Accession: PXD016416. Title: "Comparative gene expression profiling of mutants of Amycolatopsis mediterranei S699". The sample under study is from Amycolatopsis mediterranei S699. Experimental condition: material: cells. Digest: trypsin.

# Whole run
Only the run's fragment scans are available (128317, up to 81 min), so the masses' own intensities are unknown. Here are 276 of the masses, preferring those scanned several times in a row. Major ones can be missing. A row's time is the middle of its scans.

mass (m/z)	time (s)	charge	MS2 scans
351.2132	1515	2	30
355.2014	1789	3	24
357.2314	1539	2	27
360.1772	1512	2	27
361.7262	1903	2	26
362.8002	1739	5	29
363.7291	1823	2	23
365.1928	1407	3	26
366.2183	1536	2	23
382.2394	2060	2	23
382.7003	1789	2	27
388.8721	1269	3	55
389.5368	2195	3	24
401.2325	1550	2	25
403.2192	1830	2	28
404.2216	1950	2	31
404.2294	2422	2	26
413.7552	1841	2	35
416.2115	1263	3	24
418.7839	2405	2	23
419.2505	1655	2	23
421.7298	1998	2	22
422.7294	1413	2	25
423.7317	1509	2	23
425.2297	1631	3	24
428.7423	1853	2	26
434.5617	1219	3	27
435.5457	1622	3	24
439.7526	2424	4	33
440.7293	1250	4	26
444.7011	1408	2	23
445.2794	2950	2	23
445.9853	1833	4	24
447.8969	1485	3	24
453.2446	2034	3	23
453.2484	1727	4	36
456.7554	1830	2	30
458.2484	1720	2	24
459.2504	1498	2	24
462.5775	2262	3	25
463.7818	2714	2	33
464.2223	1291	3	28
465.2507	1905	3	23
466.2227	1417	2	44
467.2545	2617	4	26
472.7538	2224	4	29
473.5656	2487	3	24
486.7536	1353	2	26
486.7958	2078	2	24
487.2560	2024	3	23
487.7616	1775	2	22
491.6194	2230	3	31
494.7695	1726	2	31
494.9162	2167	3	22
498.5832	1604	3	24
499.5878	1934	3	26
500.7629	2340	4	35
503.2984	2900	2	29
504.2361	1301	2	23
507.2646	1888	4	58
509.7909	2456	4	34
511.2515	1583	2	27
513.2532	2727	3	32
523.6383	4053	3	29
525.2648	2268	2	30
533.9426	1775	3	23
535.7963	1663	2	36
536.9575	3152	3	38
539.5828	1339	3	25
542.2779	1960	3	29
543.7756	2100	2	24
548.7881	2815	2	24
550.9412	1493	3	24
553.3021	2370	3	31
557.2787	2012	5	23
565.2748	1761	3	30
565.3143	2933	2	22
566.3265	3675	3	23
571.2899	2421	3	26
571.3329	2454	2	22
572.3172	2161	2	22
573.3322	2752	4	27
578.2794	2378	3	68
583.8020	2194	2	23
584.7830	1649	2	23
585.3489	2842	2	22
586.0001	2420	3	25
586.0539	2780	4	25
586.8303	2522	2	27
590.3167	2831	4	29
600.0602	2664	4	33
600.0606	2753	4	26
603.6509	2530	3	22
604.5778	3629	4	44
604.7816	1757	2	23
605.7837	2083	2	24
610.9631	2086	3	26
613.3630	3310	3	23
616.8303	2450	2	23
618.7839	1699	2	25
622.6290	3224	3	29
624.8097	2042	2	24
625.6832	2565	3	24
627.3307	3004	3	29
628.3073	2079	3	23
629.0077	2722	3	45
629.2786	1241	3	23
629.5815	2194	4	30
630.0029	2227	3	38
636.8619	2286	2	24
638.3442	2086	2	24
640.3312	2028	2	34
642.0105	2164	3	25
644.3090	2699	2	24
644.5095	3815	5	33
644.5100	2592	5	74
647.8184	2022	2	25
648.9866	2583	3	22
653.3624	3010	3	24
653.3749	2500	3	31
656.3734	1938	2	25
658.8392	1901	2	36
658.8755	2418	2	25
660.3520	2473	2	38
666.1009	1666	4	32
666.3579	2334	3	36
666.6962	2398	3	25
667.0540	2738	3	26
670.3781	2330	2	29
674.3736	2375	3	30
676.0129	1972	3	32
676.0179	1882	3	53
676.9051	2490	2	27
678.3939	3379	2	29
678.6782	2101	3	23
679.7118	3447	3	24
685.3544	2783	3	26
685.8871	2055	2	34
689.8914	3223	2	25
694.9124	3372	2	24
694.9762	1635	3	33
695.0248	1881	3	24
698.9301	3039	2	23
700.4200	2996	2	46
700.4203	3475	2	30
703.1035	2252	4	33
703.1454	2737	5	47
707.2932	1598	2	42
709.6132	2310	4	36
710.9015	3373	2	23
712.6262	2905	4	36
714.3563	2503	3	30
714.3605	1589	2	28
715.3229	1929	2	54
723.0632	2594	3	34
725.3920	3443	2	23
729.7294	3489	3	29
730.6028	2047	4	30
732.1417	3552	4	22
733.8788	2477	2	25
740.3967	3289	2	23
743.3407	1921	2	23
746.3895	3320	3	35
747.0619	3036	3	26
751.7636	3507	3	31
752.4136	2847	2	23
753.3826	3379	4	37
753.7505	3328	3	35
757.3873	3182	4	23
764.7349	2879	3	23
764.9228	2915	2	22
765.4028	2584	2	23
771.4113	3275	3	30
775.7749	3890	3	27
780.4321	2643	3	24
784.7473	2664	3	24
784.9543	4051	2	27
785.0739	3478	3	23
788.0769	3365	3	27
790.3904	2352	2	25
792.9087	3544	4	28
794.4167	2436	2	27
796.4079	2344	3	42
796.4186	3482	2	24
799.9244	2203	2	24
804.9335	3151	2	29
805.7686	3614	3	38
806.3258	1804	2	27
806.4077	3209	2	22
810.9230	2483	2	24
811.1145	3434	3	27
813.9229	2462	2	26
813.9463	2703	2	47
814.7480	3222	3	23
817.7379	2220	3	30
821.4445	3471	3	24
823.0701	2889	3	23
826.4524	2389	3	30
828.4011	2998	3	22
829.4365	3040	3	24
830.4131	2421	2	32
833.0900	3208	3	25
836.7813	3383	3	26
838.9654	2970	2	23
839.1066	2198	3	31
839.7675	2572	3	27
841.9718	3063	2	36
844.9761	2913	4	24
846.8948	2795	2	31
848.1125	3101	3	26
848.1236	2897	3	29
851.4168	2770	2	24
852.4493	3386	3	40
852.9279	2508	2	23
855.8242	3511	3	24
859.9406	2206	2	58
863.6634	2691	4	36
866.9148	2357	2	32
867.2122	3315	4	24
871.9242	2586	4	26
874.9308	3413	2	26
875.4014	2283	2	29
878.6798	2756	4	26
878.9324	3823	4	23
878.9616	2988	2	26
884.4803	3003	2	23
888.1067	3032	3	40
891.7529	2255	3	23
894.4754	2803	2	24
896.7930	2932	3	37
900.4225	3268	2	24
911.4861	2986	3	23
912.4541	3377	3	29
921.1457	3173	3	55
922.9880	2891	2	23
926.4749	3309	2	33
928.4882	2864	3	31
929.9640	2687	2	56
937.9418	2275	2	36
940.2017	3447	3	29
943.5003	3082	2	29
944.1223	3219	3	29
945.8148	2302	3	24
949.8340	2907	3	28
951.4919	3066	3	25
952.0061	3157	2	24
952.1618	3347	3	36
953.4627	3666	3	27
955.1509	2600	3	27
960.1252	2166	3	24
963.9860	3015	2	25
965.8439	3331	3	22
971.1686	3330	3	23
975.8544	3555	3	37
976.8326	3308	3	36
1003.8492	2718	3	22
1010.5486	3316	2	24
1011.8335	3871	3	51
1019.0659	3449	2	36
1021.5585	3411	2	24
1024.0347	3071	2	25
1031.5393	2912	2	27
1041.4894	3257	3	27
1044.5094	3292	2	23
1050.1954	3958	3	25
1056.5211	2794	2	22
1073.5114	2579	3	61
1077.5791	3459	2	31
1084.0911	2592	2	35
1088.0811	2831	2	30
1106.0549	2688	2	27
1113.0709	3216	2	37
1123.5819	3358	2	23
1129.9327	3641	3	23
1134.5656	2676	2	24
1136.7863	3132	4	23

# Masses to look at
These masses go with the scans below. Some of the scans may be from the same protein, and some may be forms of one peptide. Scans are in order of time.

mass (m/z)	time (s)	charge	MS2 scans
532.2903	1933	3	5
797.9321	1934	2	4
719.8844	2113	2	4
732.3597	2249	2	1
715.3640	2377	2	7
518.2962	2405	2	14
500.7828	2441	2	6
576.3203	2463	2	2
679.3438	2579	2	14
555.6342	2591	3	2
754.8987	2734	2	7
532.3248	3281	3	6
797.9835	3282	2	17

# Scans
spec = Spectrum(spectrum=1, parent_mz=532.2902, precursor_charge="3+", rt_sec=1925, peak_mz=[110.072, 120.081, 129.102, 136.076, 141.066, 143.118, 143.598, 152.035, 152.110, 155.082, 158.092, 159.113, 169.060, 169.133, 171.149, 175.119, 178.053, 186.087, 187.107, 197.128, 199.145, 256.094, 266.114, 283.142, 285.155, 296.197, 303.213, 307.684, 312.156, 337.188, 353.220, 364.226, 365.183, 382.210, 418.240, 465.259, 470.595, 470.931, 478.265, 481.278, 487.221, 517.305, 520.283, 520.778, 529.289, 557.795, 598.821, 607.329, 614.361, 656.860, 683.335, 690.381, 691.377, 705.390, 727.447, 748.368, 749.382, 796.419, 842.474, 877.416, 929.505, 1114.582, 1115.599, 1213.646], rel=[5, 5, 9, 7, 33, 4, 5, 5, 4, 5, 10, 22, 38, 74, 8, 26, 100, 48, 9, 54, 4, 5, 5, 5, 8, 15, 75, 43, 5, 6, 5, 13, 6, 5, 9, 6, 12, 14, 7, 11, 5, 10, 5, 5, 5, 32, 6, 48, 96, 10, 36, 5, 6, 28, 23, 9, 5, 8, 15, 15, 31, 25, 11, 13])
Assigned peaks:
175.119	y1
303.213	y2
152.110	y2++
418.240	y3
517.305	y4
614.361	y5
307.684	y5++
727.447	y6
364.226	y6++
842.474	y7
929.505	y8
465.259	y8++
529.289	y9++
1114.582	y10
557.795	y10++
1213.646	y11
607.329	y11++
656.860	y12++
705.390	y13++
470.595	y13+++
186.087	b2
283.142	b3
382.210	b4
481.278	b5
143.598	y2-NH3++
598.821	y11-NH3++
169.060	b2-NH3
266.114	b3-NH3
365.183	b4-NH3
520.283	b6-H2O
158.092	a2
169.133	PV-CO internal
171.149	VV-CO internal
197.128	PV internal
199.145	VV internal
285.155	VGQ internal
296.197	PVV internal
312.156	PVD internal
353.220	PVVG internal
470.931	y13+++ isotope
Plausible peptides:
1. ANPVVGQSDLPVDKR - 99%
Source protein: NADH dehydrogenase (RAM_42040, A0A9R0UDH5)

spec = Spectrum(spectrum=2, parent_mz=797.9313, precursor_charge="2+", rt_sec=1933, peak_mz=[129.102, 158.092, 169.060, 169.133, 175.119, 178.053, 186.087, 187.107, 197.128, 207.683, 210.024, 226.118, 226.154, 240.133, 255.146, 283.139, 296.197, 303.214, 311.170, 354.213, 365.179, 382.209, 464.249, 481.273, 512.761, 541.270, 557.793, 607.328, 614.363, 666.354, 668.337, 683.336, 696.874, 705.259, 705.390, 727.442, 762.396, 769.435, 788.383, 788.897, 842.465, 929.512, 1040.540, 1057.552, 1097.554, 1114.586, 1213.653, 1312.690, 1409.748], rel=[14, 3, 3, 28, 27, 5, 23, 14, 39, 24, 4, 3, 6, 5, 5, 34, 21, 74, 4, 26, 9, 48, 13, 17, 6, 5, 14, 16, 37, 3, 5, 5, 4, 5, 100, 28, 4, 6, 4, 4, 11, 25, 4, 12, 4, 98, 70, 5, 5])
Same neutral mass as scan 1, in a different charge state and at about the same time. Shared peaks include scan 1's y6, y7, y8, y10, y10++, y11, y11++ and y13++.
Assigned peaks:
175.119	y1
303.214	y2
614.363	y5
727.442	y6
842.465	y7
929.512	y8
1057.552	y9
1114.586	y10
557.793	y10++
1213.653	y11
607.328	y11++
1409.748	y13
705.390	y13++
186.087	b2
283.139	b3
382.209	b4
481.273	b5
666.354	b7
1040.540	y9-NH3
1097.554	y10-NH3
696.874	y13-NH3++
169.060	b2-NH3
365.179	b4-NH3
464.249	b5-NH3
158.092	a2
255.146	a3
354.213	a4
169.133	PV-CO internal
197.128	PV internal
296.197	PVV internal
311.170	NPV internal
Plausible peptides:
1. ANPVVGQSDLPVDKR - 99%
Source protein: NADH dehydrogenase (RAM_42040, A0A9R0UDH5)

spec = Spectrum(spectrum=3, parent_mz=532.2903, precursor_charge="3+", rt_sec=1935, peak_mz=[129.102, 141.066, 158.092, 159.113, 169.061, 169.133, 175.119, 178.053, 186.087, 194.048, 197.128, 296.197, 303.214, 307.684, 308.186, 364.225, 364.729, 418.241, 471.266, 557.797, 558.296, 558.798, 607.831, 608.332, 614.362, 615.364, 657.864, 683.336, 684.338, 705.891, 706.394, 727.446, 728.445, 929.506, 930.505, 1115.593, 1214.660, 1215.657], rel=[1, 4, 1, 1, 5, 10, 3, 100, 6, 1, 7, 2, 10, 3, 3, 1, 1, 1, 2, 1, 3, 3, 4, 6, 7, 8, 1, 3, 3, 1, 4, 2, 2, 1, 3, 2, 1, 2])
The same precursor as scan 1 and at about the same time. Recurring here: that scan's y2, y3, y5, y5++, y6, y6++, y8 and y10++.
Assigned peaks:
175.119	y1
303.214	y2
418.241	y3
614.362	y5
307.684	y5++
727.446	y6
364.225	y6++
929.506	y8
557.797	y10++
186.087	b2
169.061	b2-NH3
158.092	a2
Plausible peptides:
1. ANPVVGQSDLPVDKR - 99%
Source protein: NADH dehydrogenase (RAM_42040, A0A9R0UDH5)

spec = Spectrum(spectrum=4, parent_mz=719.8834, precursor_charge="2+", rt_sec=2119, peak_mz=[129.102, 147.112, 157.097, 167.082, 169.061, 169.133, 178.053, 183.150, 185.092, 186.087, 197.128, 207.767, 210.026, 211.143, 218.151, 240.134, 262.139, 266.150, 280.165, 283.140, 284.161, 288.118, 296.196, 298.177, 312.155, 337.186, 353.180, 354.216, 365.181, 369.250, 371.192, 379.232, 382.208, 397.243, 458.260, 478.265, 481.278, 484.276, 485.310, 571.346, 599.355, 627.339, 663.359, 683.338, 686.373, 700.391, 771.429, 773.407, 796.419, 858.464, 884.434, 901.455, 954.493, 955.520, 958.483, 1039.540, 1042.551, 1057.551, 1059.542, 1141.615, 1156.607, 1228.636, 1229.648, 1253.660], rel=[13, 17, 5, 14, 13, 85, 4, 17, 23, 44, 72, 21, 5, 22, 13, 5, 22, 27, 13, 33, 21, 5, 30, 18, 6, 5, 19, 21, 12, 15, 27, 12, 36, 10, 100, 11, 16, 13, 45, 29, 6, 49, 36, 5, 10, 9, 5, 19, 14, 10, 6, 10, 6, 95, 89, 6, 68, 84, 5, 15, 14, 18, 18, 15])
Relative to scan 2, the neutral mass is about 156.10 Da lighter. Shared peaks include that scan's b2, b3, b4 and b5. Moved by the same mass: that scan's y2 to 147.112 (y1 here), y5 to 458.260 (y4 here), y6 to 571.346 (y5 here), y7 to 686.373 (y6 here), y8 to 773.407 (y7 here).
Assigned peaks:
147.112	y1
262.139	y2
458.260	y4
571.346	y5
686.373	y6
773.407	y7
901.455	y8
958.483	y9
1057.551	y10
1156.607	y11
1253.660	y12
627.339	y12++
186.087	b2
283.140	b3
382.208	b4
481.278	b5
129.102	y1-H2O
884.434	y8-NH3
1039.540	y10-H2O
169.061	b2-NH3
365.181	b4-NH3
157.097	VG internal
169.133	PV-CO internal
197.128	PV internal
296.196	PVV internal
312.155	PVD internal
Plausible peptides:
1. ANPVVGQSDLPVDK - 99%
Source protein: NADH dehydrogenase (RAM_42040, A0A9R0UDH5)
Another precursor seems to contribute: IPSVSPSATNPGLAK, charge 2, m/z 719.90; its peaks: b2 211.143, y2 218.151, b3 298.177, b4 397.243, b5 484.276, y5 485.310, y6 599.355, y9 858.464, b10 954.493, y10 955.520, y11 1042.551, y12 1141.615

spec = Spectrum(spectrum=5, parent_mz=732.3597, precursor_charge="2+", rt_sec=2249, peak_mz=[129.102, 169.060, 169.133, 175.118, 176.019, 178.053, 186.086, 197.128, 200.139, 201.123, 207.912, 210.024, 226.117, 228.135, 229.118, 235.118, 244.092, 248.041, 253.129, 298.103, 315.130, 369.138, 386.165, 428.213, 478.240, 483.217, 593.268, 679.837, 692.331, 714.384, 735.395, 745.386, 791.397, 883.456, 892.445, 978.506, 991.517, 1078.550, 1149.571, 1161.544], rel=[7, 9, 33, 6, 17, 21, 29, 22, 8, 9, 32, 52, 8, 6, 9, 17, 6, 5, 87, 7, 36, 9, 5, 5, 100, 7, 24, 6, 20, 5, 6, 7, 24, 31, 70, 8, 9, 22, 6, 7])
Assigned peaks:
253.129	y2
478.240	y4
593.268	y5
692.331	y6
791.397	y7
892.445	y8
991.517	y9
1078.550	y10
1149.571	y11
186.086	b2
315.130	b3
386.165	b4
235.118	y2-H2O
169.060	b2-NH3
298.103	b3-NH3
369.138	b4-NH3
201.123	VT internal
226.117	PQ internal
244.092	NE internal
Plausible peptides:
1. ANEASVTVVDPQPH - 99%
Source protein: NADH dehydrogenase (RAM_42040, A0A9R0UDH5)

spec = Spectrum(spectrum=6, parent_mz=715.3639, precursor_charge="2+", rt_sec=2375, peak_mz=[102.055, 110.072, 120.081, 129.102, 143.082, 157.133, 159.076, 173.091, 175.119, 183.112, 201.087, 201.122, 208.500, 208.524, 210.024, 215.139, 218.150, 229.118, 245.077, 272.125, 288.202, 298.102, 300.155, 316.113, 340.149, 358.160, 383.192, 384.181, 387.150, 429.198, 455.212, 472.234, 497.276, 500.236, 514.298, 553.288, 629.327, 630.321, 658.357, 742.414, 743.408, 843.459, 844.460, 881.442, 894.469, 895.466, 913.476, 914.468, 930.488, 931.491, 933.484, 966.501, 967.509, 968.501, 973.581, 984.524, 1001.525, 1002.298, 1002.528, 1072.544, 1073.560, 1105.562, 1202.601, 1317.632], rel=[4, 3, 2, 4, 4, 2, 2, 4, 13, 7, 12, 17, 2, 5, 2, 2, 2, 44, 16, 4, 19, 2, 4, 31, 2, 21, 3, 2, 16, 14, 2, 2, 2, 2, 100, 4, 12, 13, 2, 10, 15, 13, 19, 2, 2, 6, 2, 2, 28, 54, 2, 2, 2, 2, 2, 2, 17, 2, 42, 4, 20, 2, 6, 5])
Assigned peaks:
175.119	y1
288.202	y2
514.298	y4
629.327	y5
742.414	y6
843.459	y7
930.488	y8
1001.525	y9
229.118	b2
358.160	b3
429.198	b4
500.236	b5
497.276	y4-NH3
340.149	b3-H2O
201.122	a2
143.082	AA internal
159.076	AS internal
173.091	EA-CO internal
201.087	EA internal
215.139	TL internal
245.077	DE internal
272.125	EAA internal
298.102	DEA-H2O internal
316.113	DEA internal
387.150	DEAA internal
455.212	LDPE internal
102.055	immonium E
Plausible peptides:
1. LDEAASTLDPELR - 99%
Source protein: NADH dehydrogenase (RAM_42040, A0A9R0UDH5)

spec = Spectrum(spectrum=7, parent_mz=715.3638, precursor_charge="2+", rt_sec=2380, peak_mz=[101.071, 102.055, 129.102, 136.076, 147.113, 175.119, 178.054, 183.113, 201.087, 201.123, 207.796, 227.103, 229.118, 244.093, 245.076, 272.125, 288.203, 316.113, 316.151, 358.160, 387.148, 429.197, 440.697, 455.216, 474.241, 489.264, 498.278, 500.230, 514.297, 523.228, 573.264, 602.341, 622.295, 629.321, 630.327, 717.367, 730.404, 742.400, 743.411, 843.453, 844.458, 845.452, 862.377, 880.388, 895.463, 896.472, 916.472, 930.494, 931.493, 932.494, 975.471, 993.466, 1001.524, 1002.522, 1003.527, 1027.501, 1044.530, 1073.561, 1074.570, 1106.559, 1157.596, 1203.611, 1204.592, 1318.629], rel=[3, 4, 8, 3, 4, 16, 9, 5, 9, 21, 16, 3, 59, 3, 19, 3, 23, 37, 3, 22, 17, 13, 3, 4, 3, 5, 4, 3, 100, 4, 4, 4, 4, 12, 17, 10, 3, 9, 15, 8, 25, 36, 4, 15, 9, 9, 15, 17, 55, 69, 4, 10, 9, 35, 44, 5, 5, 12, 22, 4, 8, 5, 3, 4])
Same precursor as scan 6 and at about the same time. Shared peaks include scan 6's y1, y2, y4, y5, y6, y7, y8 and y9.
Assigned peaks:
175.119	y1
288.203	y2
514.297	y4
629.321	y5
742.400	y6
843.453	y7
930.494	y8
1001.524	y9
229.118	b2
358.160	b3
429.197	b4
500.230	b5
201.123	a2
272.125	EAA internal
316.113	DEA internal
387.148	DEAA internal
455.216	LDPE internal
102.055	immonium E
Plausible peptides:
1. LDEAASTLDPELR - 99%
Source protein: NADH dehydrogenase (RAM_42040, A0A9R0UDH5)

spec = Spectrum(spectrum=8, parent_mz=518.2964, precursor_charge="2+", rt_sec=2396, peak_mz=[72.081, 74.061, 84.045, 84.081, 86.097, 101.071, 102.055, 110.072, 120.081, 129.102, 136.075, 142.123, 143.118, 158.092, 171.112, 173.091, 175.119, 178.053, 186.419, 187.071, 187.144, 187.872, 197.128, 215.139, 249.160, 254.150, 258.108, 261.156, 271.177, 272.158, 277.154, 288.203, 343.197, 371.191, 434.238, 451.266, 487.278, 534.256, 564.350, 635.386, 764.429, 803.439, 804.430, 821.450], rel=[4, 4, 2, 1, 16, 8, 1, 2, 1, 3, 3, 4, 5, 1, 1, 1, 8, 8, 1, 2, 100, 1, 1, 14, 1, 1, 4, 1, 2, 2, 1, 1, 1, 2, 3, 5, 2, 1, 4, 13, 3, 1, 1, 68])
Assigned peaks:
175.119	y1
288.203	y2
451.266	y3
564.350	y4
635.386	y5
764.429	y6
821.450	y7
215.139	b2
272.158	b3
158.092	y1-NH3
271.177	y2-NH3
434.238	y3-NH3
803.439	y7-H2O
804.430	y7-NH3
197.128	b2-H2O
254.150	b3-H2O
74.061	a1
187.144	a2
143.118	IG-CO internal
171.112	IG internal
187.071	GE internal
249.160	IY-CO internal
258.108	GEA internal
277.154	IY internal
371.191	IGEA internal
84.045	immonium E-H2O
86.097	immonium L/I
102.055	immonium E
136.075	immonium Y
Plausible peptides:
1. TIGEAIYLR - 99%
Source protein: NADH dehydrogenase (RAM_42040, A0A9R0UDH5)

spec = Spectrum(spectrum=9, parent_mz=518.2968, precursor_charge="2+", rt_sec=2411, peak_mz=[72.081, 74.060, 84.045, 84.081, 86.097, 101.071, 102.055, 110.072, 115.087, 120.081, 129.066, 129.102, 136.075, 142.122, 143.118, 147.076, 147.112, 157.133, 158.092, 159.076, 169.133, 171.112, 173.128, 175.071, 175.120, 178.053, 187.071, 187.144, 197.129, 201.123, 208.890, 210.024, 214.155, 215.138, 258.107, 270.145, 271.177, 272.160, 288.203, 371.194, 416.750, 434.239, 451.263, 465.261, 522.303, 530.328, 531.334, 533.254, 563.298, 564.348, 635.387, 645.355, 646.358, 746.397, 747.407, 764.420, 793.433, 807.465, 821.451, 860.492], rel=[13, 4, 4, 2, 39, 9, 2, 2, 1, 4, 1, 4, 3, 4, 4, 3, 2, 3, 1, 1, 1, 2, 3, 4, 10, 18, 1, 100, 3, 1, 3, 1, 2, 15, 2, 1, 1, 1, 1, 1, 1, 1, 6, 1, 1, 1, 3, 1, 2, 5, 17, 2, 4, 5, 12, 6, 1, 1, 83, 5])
The same precursor as scan 8 and at about the same time. Shared peaks include scan 8's b3, y1, y2, y3, y4, y5, y6 and y7.
Assigned peaks:
175.120	y1
288.203	y2
451.263	y3
564.348	y4
635.387	y5
764.420	y6
821.451	y7
215.138	b2
272.160	b3
158.092	y1-NH3
271.177	y2-NH3
434.239	y3-NH3
747.407	y6-NH3
197.129	b2-H2O
74.060	a1
187.144	a2
143.118	IG-CO internal
159.076	GE-CO internal
171.112	IG internal
187.071	GE internal
258.107	GEA internal
371.194	IGEA internal
84.045	immonium E-H2O
86.097	immonium L/I
102.055	immonium E
136.075	immonium Y
Plausible peptides:
1. TIGEAIYLR - 99%
Source protein: NADH dehydrogenase (RAM_42040, A0A9R0UDH5)

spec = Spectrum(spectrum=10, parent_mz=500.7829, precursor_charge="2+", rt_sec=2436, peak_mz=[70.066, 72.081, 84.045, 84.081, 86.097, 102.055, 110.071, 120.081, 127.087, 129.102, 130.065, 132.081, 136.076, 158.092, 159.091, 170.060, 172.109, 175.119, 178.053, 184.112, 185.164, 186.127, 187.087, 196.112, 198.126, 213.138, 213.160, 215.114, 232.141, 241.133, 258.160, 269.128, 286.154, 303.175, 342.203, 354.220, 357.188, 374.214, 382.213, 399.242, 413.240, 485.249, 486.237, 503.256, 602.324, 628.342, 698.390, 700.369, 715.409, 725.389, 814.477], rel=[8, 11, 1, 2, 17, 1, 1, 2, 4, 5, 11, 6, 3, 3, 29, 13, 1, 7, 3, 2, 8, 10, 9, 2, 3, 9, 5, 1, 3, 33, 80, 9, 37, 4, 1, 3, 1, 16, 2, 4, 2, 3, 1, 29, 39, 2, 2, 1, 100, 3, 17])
Assigned peaks:
175.119	y1
232.141	y2
303.175	y3
374.214	y4
503.256	y5
602.324	y6
715.409	y7
814.477	y8
286.154	b2
399.242	b3
698.390	b6
158.092	y1-NH3
215.114	y2-NH3
357.188	y4-NH3
485.249	y5-H2O
258.160	a2
185.164	VL-CO internal
213.160	VL internal
342.203	LVE internal
413.240	LVEA internal
72.081	immonium V
84.045	immonium E-H2O
86.097	immonium L/I
102.055	immonium E
159.091	immonium W
Plausible peptides:
1. WVLVEAAGR - 99%
Source protein: NADH dehydrogenase (RAM_42040, A0A9R0UDH5)

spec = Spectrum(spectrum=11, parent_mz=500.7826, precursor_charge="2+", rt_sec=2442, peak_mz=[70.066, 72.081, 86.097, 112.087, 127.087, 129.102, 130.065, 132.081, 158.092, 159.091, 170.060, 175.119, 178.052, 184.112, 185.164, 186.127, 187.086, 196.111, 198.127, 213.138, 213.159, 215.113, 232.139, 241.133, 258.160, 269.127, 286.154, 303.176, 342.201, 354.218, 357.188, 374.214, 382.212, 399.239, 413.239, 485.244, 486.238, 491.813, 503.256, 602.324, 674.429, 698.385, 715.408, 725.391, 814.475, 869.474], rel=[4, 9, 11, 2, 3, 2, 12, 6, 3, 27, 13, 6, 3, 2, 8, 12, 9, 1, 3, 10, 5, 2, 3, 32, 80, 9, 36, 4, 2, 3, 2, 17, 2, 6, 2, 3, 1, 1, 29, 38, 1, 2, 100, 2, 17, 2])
Same precursor as scan 10 and at about the same time. Shared peaks include that scan's y1, y2, y3, y4, y5, y6, y7 and y8.
Assigned peaks:
175.119	y1
232.139	y2
303.176	y3
374.214	y4
503.256	y5
602.324	y6
715.408	y7
814.475	y8
286.154	b2
399.239	b3
698.385	b6
158.092	y1-NH3
215.113	y2-NH3
357.188	y4-NH3
485.244	y5-H2O
258.160	a2
185.164	VL-CO internal
213.159	VL internal
342.201	LVE internal
413.239	LVEA internal
72.081	immonium V
86.097	immonium L/I
112.087	immonium R-NH3
159.091	immonium W
Plausible peptides:
1. WVLVEAAGR - 99%
Source protein: NADH dehydrogenase (RAM_42040, A0A9R0UDH5)

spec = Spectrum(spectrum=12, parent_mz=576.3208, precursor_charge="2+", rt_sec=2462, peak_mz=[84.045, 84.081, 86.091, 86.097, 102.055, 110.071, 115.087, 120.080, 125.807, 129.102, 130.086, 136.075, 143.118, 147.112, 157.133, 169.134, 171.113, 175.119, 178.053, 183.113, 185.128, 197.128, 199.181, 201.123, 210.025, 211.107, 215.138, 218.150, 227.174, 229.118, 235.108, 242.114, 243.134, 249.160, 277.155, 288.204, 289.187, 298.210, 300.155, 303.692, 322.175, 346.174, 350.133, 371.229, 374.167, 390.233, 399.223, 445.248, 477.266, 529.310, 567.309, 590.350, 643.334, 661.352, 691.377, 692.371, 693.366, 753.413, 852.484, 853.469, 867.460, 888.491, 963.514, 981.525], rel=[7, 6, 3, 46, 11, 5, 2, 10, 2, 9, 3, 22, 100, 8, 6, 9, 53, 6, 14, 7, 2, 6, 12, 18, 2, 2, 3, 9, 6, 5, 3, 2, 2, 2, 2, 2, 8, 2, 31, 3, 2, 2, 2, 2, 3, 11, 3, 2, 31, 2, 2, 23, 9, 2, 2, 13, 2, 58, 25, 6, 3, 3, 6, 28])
Assigned peaks:
147.112	y1
218.150	y2
289.187	y3
390.233	y4
477.266	y5
590.350	y6
753.413	y7
852.484	y8
981.525	y9
171.113	b2
300.155	b3
399.223	b4
129.102	y1-H2O
130.086	y1-NH3
201.123	y2-NH3
963.514	y9-H2O
143.118	a2
371.229	a4
567.309	precursor-H2O++
211.107	EV-H2O internal
215.138	IE-CO internal
229.118	EV internal
243.134	IE internal
249.160	YL-CO internal
277.155	YL internal
84.045	immonium E-H2O
84.081	immonium K-NH3
86.097	immonium L/I
102.055	immonium E
136.075	immonium Y
Plausible peptides:
1. GIEVYLSTAAK - 99%
Source protein: NADH dehydrogenase (RAM_42040, A0A9R0UDH5)

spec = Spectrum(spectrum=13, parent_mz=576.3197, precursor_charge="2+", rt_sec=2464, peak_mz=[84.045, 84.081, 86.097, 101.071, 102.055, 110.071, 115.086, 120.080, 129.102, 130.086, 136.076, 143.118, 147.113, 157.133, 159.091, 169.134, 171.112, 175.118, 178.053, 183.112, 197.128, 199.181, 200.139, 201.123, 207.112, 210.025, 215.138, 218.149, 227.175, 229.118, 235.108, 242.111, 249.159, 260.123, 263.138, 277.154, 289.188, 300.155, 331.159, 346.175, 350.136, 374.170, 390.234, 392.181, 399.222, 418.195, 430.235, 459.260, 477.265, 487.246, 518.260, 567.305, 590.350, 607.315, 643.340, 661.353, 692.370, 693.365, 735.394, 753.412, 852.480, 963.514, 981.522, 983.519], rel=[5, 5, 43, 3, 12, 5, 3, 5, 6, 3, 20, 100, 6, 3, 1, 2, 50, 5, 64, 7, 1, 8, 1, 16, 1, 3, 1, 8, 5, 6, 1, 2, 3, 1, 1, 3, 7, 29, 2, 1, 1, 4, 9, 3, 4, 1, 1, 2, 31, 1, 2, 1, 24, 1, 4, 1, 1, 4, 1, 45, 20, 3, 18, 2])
Same precursor as scan 12 and at about the same time. The peaks in common include scan 12's y2, y3, y4, y5, y6, y7, y8 and y9.
Assigned peaks:
147.113	y1
218.149	y2
289.188	y3
390.234	y4
477.265	y5
590.350	y6
753.412	y7
852.480	y8
981.522	y9
171.112	b2
300.155	b3
399.222	b4
129.102	y1-H2O
130.086	y1-NH3
200.139	y2-H2O
201.123	y2-NH3
459.260	y5-H2O
735.394	y7-H2O
963.514	y9-H2O
143.118	a2
229.118	EV internal
242.111	STA-H2O internal
249.159	YL-CO internal
260.123	STA internal
263.138	VY internal
277.154	YL internal
331.159	STAA internal
374.170	EVY-H2O internal
392.181	EVY internal
84.045	immonium E-H2O
84.081	immonium K-NH3
86.097	immonium L/I
102.055	immonium E
136.076	immonium Y
Plausible peptides:
1. GIEVYLSTAAK - 99%
Source protein: NADH dehydrogenase (RAM_42040, A0A9R0UDH5)

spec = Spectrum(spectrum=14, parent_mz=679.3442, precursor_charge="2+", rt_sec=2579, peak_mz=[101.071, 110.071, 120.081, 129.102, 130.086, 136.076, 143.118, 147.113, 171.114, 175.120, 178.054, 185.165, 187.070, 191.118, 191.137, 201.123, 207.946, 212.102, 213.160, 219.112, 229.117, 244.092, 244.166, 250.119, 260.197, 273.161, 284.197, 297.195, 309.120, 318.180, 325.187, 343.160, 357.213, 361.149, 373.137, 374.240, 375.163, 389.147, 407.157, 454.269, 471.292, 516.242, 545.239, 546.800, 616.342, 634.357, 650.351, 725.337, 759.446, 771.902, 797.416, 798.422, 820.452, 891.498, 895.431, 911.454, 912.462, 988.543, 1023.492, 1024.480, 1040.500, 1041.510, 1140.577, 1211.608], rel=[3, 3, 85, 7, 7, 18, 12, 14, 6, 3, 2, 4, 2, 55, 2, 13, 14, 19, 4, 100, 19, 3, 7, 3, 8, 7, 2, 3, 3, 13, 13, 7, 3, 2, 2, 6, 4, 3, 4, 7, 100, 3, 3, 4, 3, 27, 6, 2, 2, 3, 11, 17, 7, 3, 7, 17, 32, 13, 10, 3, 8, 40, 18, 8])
Assigned peaks:
147.113	y1
260.197	y2
374.240	y3
471.292	y4
634.357	y5
797.416	y6
911.454	y7
1040.500	y8
219.112	b2
318.180	b3
129.102	y1-H2O
130.086	y1-NH3
357.213	y3-NH3
454.269	y4-NH3
191.118	a2
143.118	AV-CO internal
171.114	AV internal
201.123	VE-CO internal
212.102	PN internal
229.117	VE internal
244.092	EN internal
325.187	PNI internal
343.160	VEN internal
375.163	YPN internal
389.147	ENY-H2O internal
407.157	ENY internal
120.081	immonium F
136.076	immonium Y
Plausible peptides:
1. FAVENYYPNIK - 99%
Source protein: NADH dehydrogenase (RAM_42040, A0A9R0UDH5)

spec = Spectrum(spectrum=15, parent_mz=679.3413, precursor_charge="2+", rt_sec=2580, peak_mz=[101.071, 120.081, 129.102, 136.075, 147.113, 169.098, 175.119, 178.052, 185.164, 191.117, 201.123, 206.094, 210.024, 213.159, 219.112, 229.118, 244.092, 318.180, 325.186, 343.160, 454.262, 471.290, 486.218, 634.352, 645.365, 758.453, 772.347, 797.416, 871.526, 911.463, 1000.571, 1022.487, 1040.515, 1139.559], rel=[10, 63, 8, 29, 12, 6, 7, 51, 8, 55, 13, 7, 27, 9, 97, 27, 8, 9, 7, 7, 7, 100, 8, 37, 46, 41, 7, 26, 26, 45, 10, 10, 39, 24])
The same precursor as scan 14 and at about the same time. The peaks in common include scan 14's b2, b3, y1, y4, y5, y6 and y7.
Assigned peaks:
147.113	y1
471.290	y4
634.352	y5
797.416	y6
911.463	y7
1139.559	y9
219.112	b2
318.180	b3
129.102	y1-H2O
454.262	y4-NH3
1022.487	y8-H2O
191.117	a2
201.123	VE-CO internal
229.118	VE internal
244.092	EN internal
325.186	PNI internal
343.160	VEN internal
120.081	immonium F
136.075	immonium Y
Plausible peptides:
1. FAVENYYPNIK - 99%
Source protein: NADH dehydrogenase (RAM_42040, A0A9R0UDH5)

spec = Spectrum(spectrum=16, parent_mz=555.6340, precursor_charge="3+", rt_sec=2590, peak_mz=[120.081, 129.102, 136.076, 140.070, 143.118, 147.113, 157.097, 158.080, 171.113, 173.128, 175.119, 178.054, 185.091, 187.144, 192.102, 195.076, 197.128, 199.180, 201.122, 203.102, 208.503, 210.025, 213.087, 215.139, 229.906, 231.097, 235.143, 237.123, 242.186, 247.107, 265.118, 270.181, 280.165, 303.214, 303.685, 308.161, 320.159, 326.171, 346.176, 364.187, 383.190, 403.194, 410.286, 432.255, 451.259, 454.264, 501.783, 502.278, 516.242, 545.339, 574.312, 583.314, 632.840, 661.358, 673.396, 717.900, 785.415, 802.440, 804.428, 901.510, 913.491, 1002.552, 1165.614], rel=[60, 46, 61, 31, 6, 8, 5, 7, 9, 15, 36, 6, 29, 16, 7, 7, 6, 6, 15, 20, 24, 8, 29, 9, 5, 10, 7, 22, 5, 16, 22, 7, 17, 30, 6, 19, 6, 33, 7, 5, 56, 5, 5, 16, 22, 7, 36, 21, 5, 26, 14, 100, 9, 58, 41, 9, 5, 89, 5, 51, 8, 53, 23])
Assigned peaks:
175.119	y1
303.214	y2
432.255	y3
545.339	y4
673.396	y5
802.440	y6
901.510	y7
451.259	y7++
1002.552	y8
501.783	y8++
1165.614	y9
583.314	y9++
632.840	y10++
661.358	y11++
717.900	y12++
231.097	b2
785.415	y6-NH3
574.312	y9-H2O++
213.087	b2-H2O
326.171	b3-H2O
383.190	b4-H2O
203.102	a2
129.102	GV-CO internal
143.118	LG-CO internal
157.097	GV internal
171.113	LG internal
173.128	TV-CO internal
187.144	TL-CO internal
197.128	TL-H2O internal
201.122	TV internal
215.139	TL internal
237.123	YT-CO internal
247.107	YT-H2O internal
265.118	YT internal
270.181	LGV internal
320.159	GVY internal
346.176	VYT-H2O internal
364.187	VYT internal
136.076	immonium Y
Plausible peptides:
1. ETLGVYTVEQLEKR - 99%
Source protein: NADH dehydrogenase (RAM_42040, A0A9R0UDH5)

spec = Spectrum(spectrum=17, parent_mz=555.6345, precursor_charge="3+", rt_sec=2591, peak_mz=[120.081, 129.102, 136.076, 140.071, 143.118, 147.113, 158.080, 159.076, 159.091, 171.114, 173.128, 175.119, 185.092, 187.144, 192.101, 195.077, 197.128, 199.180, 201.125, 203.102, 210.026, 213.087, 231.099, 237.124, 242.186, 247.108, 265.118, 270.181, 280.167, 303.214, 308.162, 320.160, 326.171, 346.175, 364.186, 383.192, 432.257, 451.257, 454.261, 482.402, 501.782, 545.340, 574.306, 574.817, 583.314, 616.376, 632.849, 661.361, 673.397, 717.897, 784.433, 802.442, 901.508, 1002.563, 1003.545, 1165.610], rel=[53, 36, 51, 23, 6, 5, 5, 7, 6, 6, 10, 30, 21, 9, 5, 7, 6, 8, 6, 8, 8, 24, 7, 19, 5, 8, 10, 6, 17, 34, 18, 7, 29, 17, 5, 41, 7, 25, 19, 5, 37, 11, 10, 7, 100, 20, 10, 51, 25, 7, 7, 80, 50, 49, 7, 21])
The same precursor as scan 16 and at about the same time. Shared peaks include scan 16's y7++, y8, y8++, y9, y9++, y10++, y11++ and y12++.
Assigned peaks:
175.119	y1
303.214	y2
432.257	y3
545.340	y4
673.397	y5
802.442	y6
901.508	y7
451.257	y7++
1002.563	y8
501.782	y8++
1165.610	y9
583.314	y9++
632.849	y10++
661.361	y11++
717.897	y12++
231.099	b2
784.433	y6-H2O
574.306	y9-H2O++
213.087	b2-H2O
326.171	b3-H2O
383.192	b4-H2O
203.102	a2
143.118	LG-CO internal
171.114	LG internal
173.128	TV-CO internal
201.125	TV internal
237.124	YT-CO internal
247.108	YT-H2O internal
265.118	YT internal
270.181	LGV internal
320.160	GVY internal
346.175	VYT-H2O internal
364.186	VYT internal
136.076	immonium Y
Plausible peptides:
1. ETLGVYTVEQLEKR - 99%
Source protein: NADH dehydrogenase (RAM_42040, A0A9R0UDH5)

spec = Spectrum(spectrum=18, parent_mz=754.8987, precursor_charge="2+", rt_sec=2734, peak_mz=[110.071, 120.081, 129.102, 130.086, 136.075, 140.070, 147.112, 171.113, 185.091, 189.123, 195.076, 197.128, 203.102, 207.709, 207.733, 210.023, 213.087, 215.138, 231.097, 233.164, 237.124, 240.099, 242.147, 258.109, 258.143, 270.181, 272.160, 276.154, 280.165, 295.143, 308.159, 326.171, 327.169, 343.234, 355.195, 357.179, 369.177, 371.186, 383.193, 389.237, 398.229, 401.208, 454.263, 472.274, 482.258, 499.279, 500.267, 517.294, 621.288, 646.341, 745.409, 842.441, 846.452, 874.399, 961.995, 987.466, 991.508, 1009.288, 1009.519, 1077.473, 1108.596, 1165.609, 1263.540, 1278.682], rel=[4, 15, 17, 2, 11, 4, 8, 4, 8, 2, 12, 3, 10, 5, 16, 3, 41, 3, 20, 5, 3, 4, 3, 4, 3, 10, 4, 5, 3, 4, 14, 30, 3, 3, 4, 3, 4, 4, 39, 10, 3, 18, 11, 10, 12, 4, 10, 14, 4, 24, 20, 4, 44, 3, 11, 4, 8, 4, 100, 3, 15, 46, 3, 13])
Against scan 16, this peptide measures about 156.10 Da lighter. The peaks in common include scan 16's b2. Shifted by that mass: scan 16's y2 to 147.112 (y1 here), y3 to 276.154 (y2 here), y4 to 389.237 (y3 here), y5 to 517.294 (y4 here), y6 to 646.341 (y5 here).
Assigned peaks:
147.112	y1
276.154	y2
389.237	y3
517.294	y4
646.341	y5
745.409	y6
846.452	y7
1009.519	y8
1108.596	y9
1165.609	y10
1278.682	y11
231.097	b2
401.208	b4
500.267	b5
129.102	y1-H2O
130.086	y1-NH3
258.143	y2-H2O
499.279	y4-H2O
991.508	y8-H2O
213.087	b2-H2O
326.171	b3-H2O
383.193	b4-H2O
482.258	b5-H2O
203.102	a2
472.274	a5
171.113	LG internal
197.128	TL-H2O internal
215.138	TL internal
240.099	EQ-H2O internal
242.147	QL internal
258.109	EQ internal
270.181	LGV internal
272.160	TLG internal
357.179	VEQ internal
136.075	immonium Y
Plausible peptides:
1. ETLGVYTVEQLEK - 99%
Source protein: NADH dehydrogenase (RAM_42040, A0A9R0UDH5)

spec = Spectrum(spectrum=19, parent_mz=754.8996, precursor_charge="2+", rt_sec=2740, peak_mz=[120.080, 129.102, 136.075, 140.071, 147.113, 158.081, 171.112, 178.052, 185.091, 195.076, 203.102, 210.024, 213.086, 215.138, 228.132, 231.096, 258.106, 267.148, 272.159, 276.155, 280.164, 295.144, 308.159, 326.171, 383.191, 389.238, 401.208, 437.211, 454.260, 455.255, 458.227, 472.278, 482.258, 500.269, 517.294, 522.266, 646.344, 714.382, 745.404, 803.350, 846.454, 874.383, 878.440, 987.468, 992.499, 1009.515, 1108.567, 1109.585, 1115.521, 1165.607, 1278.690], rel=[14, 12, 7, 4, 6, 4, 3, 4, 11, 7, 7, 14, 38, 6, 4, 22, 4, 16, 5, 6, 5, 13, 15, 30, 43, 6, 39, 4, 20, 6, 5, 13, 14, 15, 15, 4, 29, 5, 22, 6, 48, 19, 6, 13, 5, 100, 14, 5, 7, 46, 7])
The same precursor as scan 18 and at about the same time. Shared peaks include that scan's y3, y4, y5, y6, y7, y8, y10 and y11.
Assigned peaks:
147.113	y1
276.155	y2
389.238	y3
517.294	y4
646.344	y5
745.404	y6
846.454	y7
1009.515	y8
1108.567	y9
1165.607	y10
1278.690	y11
231.096	b2
401.208	b4
500.269	b5
992.499	b9
129.102	y1-H2O
213.086	b2-H2O
326.171	b3-H2O
383.191	b4-H2O
482.258	b5-H2O
203.102	a2
472.278	a5
171.112	LG internal
215.138	TL internal
258.106	EQ internal
272.159	TLG internal
136.075	immonium Y
Plausible peptides:
1. ETLGVYTVEQLEK - 99%
Source protein: NADH dehydrogenase (RAM_42040, A0A9R0UDH5)
Another precursor seems to contribute: FFVQLASEADPER, charge 2, m/z 754.87; its peaks: b2 295.144, b4 522.266, y7 803.350, y8 874.383, y9 987.468

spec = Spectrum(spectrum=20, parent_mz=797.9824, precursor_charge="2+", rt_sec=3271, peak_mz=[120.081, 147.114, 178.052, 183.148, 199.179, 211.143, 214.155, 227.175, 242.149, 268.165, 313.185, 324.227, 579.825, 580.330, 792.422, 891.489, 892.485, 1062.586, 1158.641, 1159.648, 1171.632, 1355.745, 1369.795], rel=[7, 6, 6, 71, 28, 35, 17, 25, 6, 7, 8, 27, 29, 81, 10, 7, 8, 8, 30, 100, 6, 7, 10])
Assigned peaks:
147.114	y1
792.422	y7
891.489	y8
1158.641	y11
579.825	y11++
227.175	b2
324.227	b3
199.179	a2
242.149	GIA internal
268.165	IPG internal
120.081	immonium F
892.485	y8 isotope
Plausible peptides:
1. ILPIPGLVEQGIAFK - 90%
Source protein: NADH dehydrogenase (RAM_42040, A0A9R0UDH5)

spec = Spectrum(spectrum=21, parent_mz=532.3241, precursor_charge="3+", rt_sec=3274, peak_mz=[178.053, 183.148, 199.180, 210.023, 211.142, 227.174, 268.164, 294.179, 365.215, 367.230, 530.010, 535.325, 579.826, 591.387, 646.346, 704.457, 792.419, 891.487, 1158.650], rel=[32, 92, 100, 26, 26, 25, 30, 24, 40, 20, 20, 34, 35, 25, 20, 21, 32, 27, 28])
Same neutral mass as scan 20, at another charge and at about the same time. The peaks in common include that scan's b2, y7, y8, y11 and y11++.
Assigned peaks:
294.179	y2
365.215	y3
535.325	y5
268.164	y5++
792.419	y7
891.487	y8
1158.650	y11
579.826	y11++
227.174	b2
591.387	b6
646.346	y6-NH3
199.180	a2
183.148	LP-CO internal
211.142	LP internal
367.230	PGLV internal
Plausible peptides:
1. ILPIPGLVEQGIAFK - 99%
Source protein: NADH dehydrogenase (RAM_42040, A0A9R0UDH5)

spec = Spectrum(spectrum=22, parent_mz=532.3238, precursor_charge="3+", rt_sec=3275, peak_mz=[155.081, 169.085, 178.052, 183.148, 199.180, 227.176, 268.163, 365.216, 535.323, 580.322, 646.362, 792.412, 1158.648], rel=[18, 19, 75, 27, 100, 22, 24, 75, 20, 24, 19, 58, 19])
Same neutral mass as scan 20, in a different charge state and at about the same time. The peaks in common include scan 20's b2, y7 and y11.
Assigned peaks:
365.216	y3
535.323	y5
268.163	y5++
792.412	y7
1158.648	y11
227.176	b2
646.362	y6-NH3
199.180	a2
155.081	PG internal
Plausible peptides:
1. ILPIPGLVEQGIAFK - 90%
Source protein: NADH dehydrogenase (RAM_42040, A0A9R0UDH5)

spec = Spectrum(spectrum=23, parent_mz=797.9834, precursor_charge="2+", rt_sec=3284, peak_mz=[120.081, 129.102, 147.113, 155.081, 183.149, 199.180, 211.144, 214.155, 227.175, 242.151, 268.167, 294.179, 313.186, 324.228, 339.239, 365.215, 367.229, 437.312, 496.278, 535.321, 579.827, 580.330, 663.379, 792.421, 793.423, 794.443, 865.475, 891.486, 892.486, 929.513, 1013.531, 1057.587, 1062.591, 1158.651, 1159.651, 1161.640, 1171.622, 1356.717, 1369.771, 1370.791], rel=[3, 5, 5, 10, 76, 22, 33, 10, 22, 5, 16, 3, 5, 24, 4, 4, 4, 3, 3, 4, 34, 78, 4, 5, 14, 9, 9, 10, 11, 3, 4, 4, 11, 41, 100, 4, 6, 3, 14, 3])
The same neutral mass as scan 21, in a different charge state and at about the same time. Shared peaks include scan 21's b2, y2, y3, y5, y7, y8, y11 and y11++.
Assigned peaks:
147.113	y1
294.179	y2
365.215	y3
535.321	y5
663.379	y6
792.421	y7
891.486	y8
1158.651	y11
579.827	y11++
227.175	b2
324.228	b3
437.312	b4
129.102	y1-H2O
199.180	a2
242.151	GIA internal
268.167	IPG internal
496.278	PGLVE internal
120.081	immonium F
Plausible peptides:
1. ILPIPGLVEQGIAFK - 99%
Source protein: NADH dehydrogenase (RAM_42040, A0A9R0UDH5)

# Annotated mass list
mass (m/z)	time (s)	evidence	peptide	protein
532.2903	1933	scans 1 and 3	ANPVVGQSDLPVDKR	NADH dehydrogenase (A0A9R0UDH5)
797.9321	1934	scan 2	ANPVVGQSDLPVDKR	NADH dehydrogenase (A0A9R0UDH5)
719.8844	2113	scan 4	ANPVVGQSDLPVDK	NADH dehydrogenase (A0A9R0UDH5)
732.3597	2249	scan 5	ANEASVTVVDPQPH	NADH dehydrogenase (A0A9R0UDH5)
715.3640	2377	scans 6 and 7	LDEAASTLDPELR	NADH dehydrogenase (A0A9R0UDH5)
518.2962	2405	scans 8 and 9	TIGEAIYLR	NADH dehydrogenase (A0A9R0UDH5)
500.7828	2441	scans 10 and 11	WVLVEAAGR	NADH dehydrogenase (A0A9R0UDH5)
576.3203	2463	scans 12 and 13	GIEVYLSTAAK	NADH dehydrogenase (A0A9R0UDH5)
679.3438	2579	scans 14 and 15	FAVENYYPNIK	NADH dehydrogenase (A0A9R0UDH5)
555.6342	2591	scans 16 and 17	ETLGVYTVEQLEKR	NADH dehydrogenase (A0A9R0UDH5)
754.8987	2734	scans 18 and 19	ETLGVYTVEQLEK	NADH dehydrogenase (A0A9R0UDH5)
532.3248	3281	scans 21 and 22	ILPIPGLVEQGIAFK	NADH dehydrogenase (A0A9R0UDH5)
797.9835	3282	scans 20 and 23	ILPIPGLVEQGIAFK	NADH dehydrogenase (A0A9R0UDH5)

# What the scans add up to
- Scans 1, 2, 3, 4, 5, 6, 7, 8, 9, 10, 11, 12, 13, 14, 15, 16, 17, 18, 19, 20, 21, 22 and 23: 11 peptides of NADH dehydrogenase (RAM_42040, A0A9R0UDH5). These scans cover residues 35-48, 123-146, 153-165, 193-203, 209-217, 224-248 and 276-290 of its 444 residues.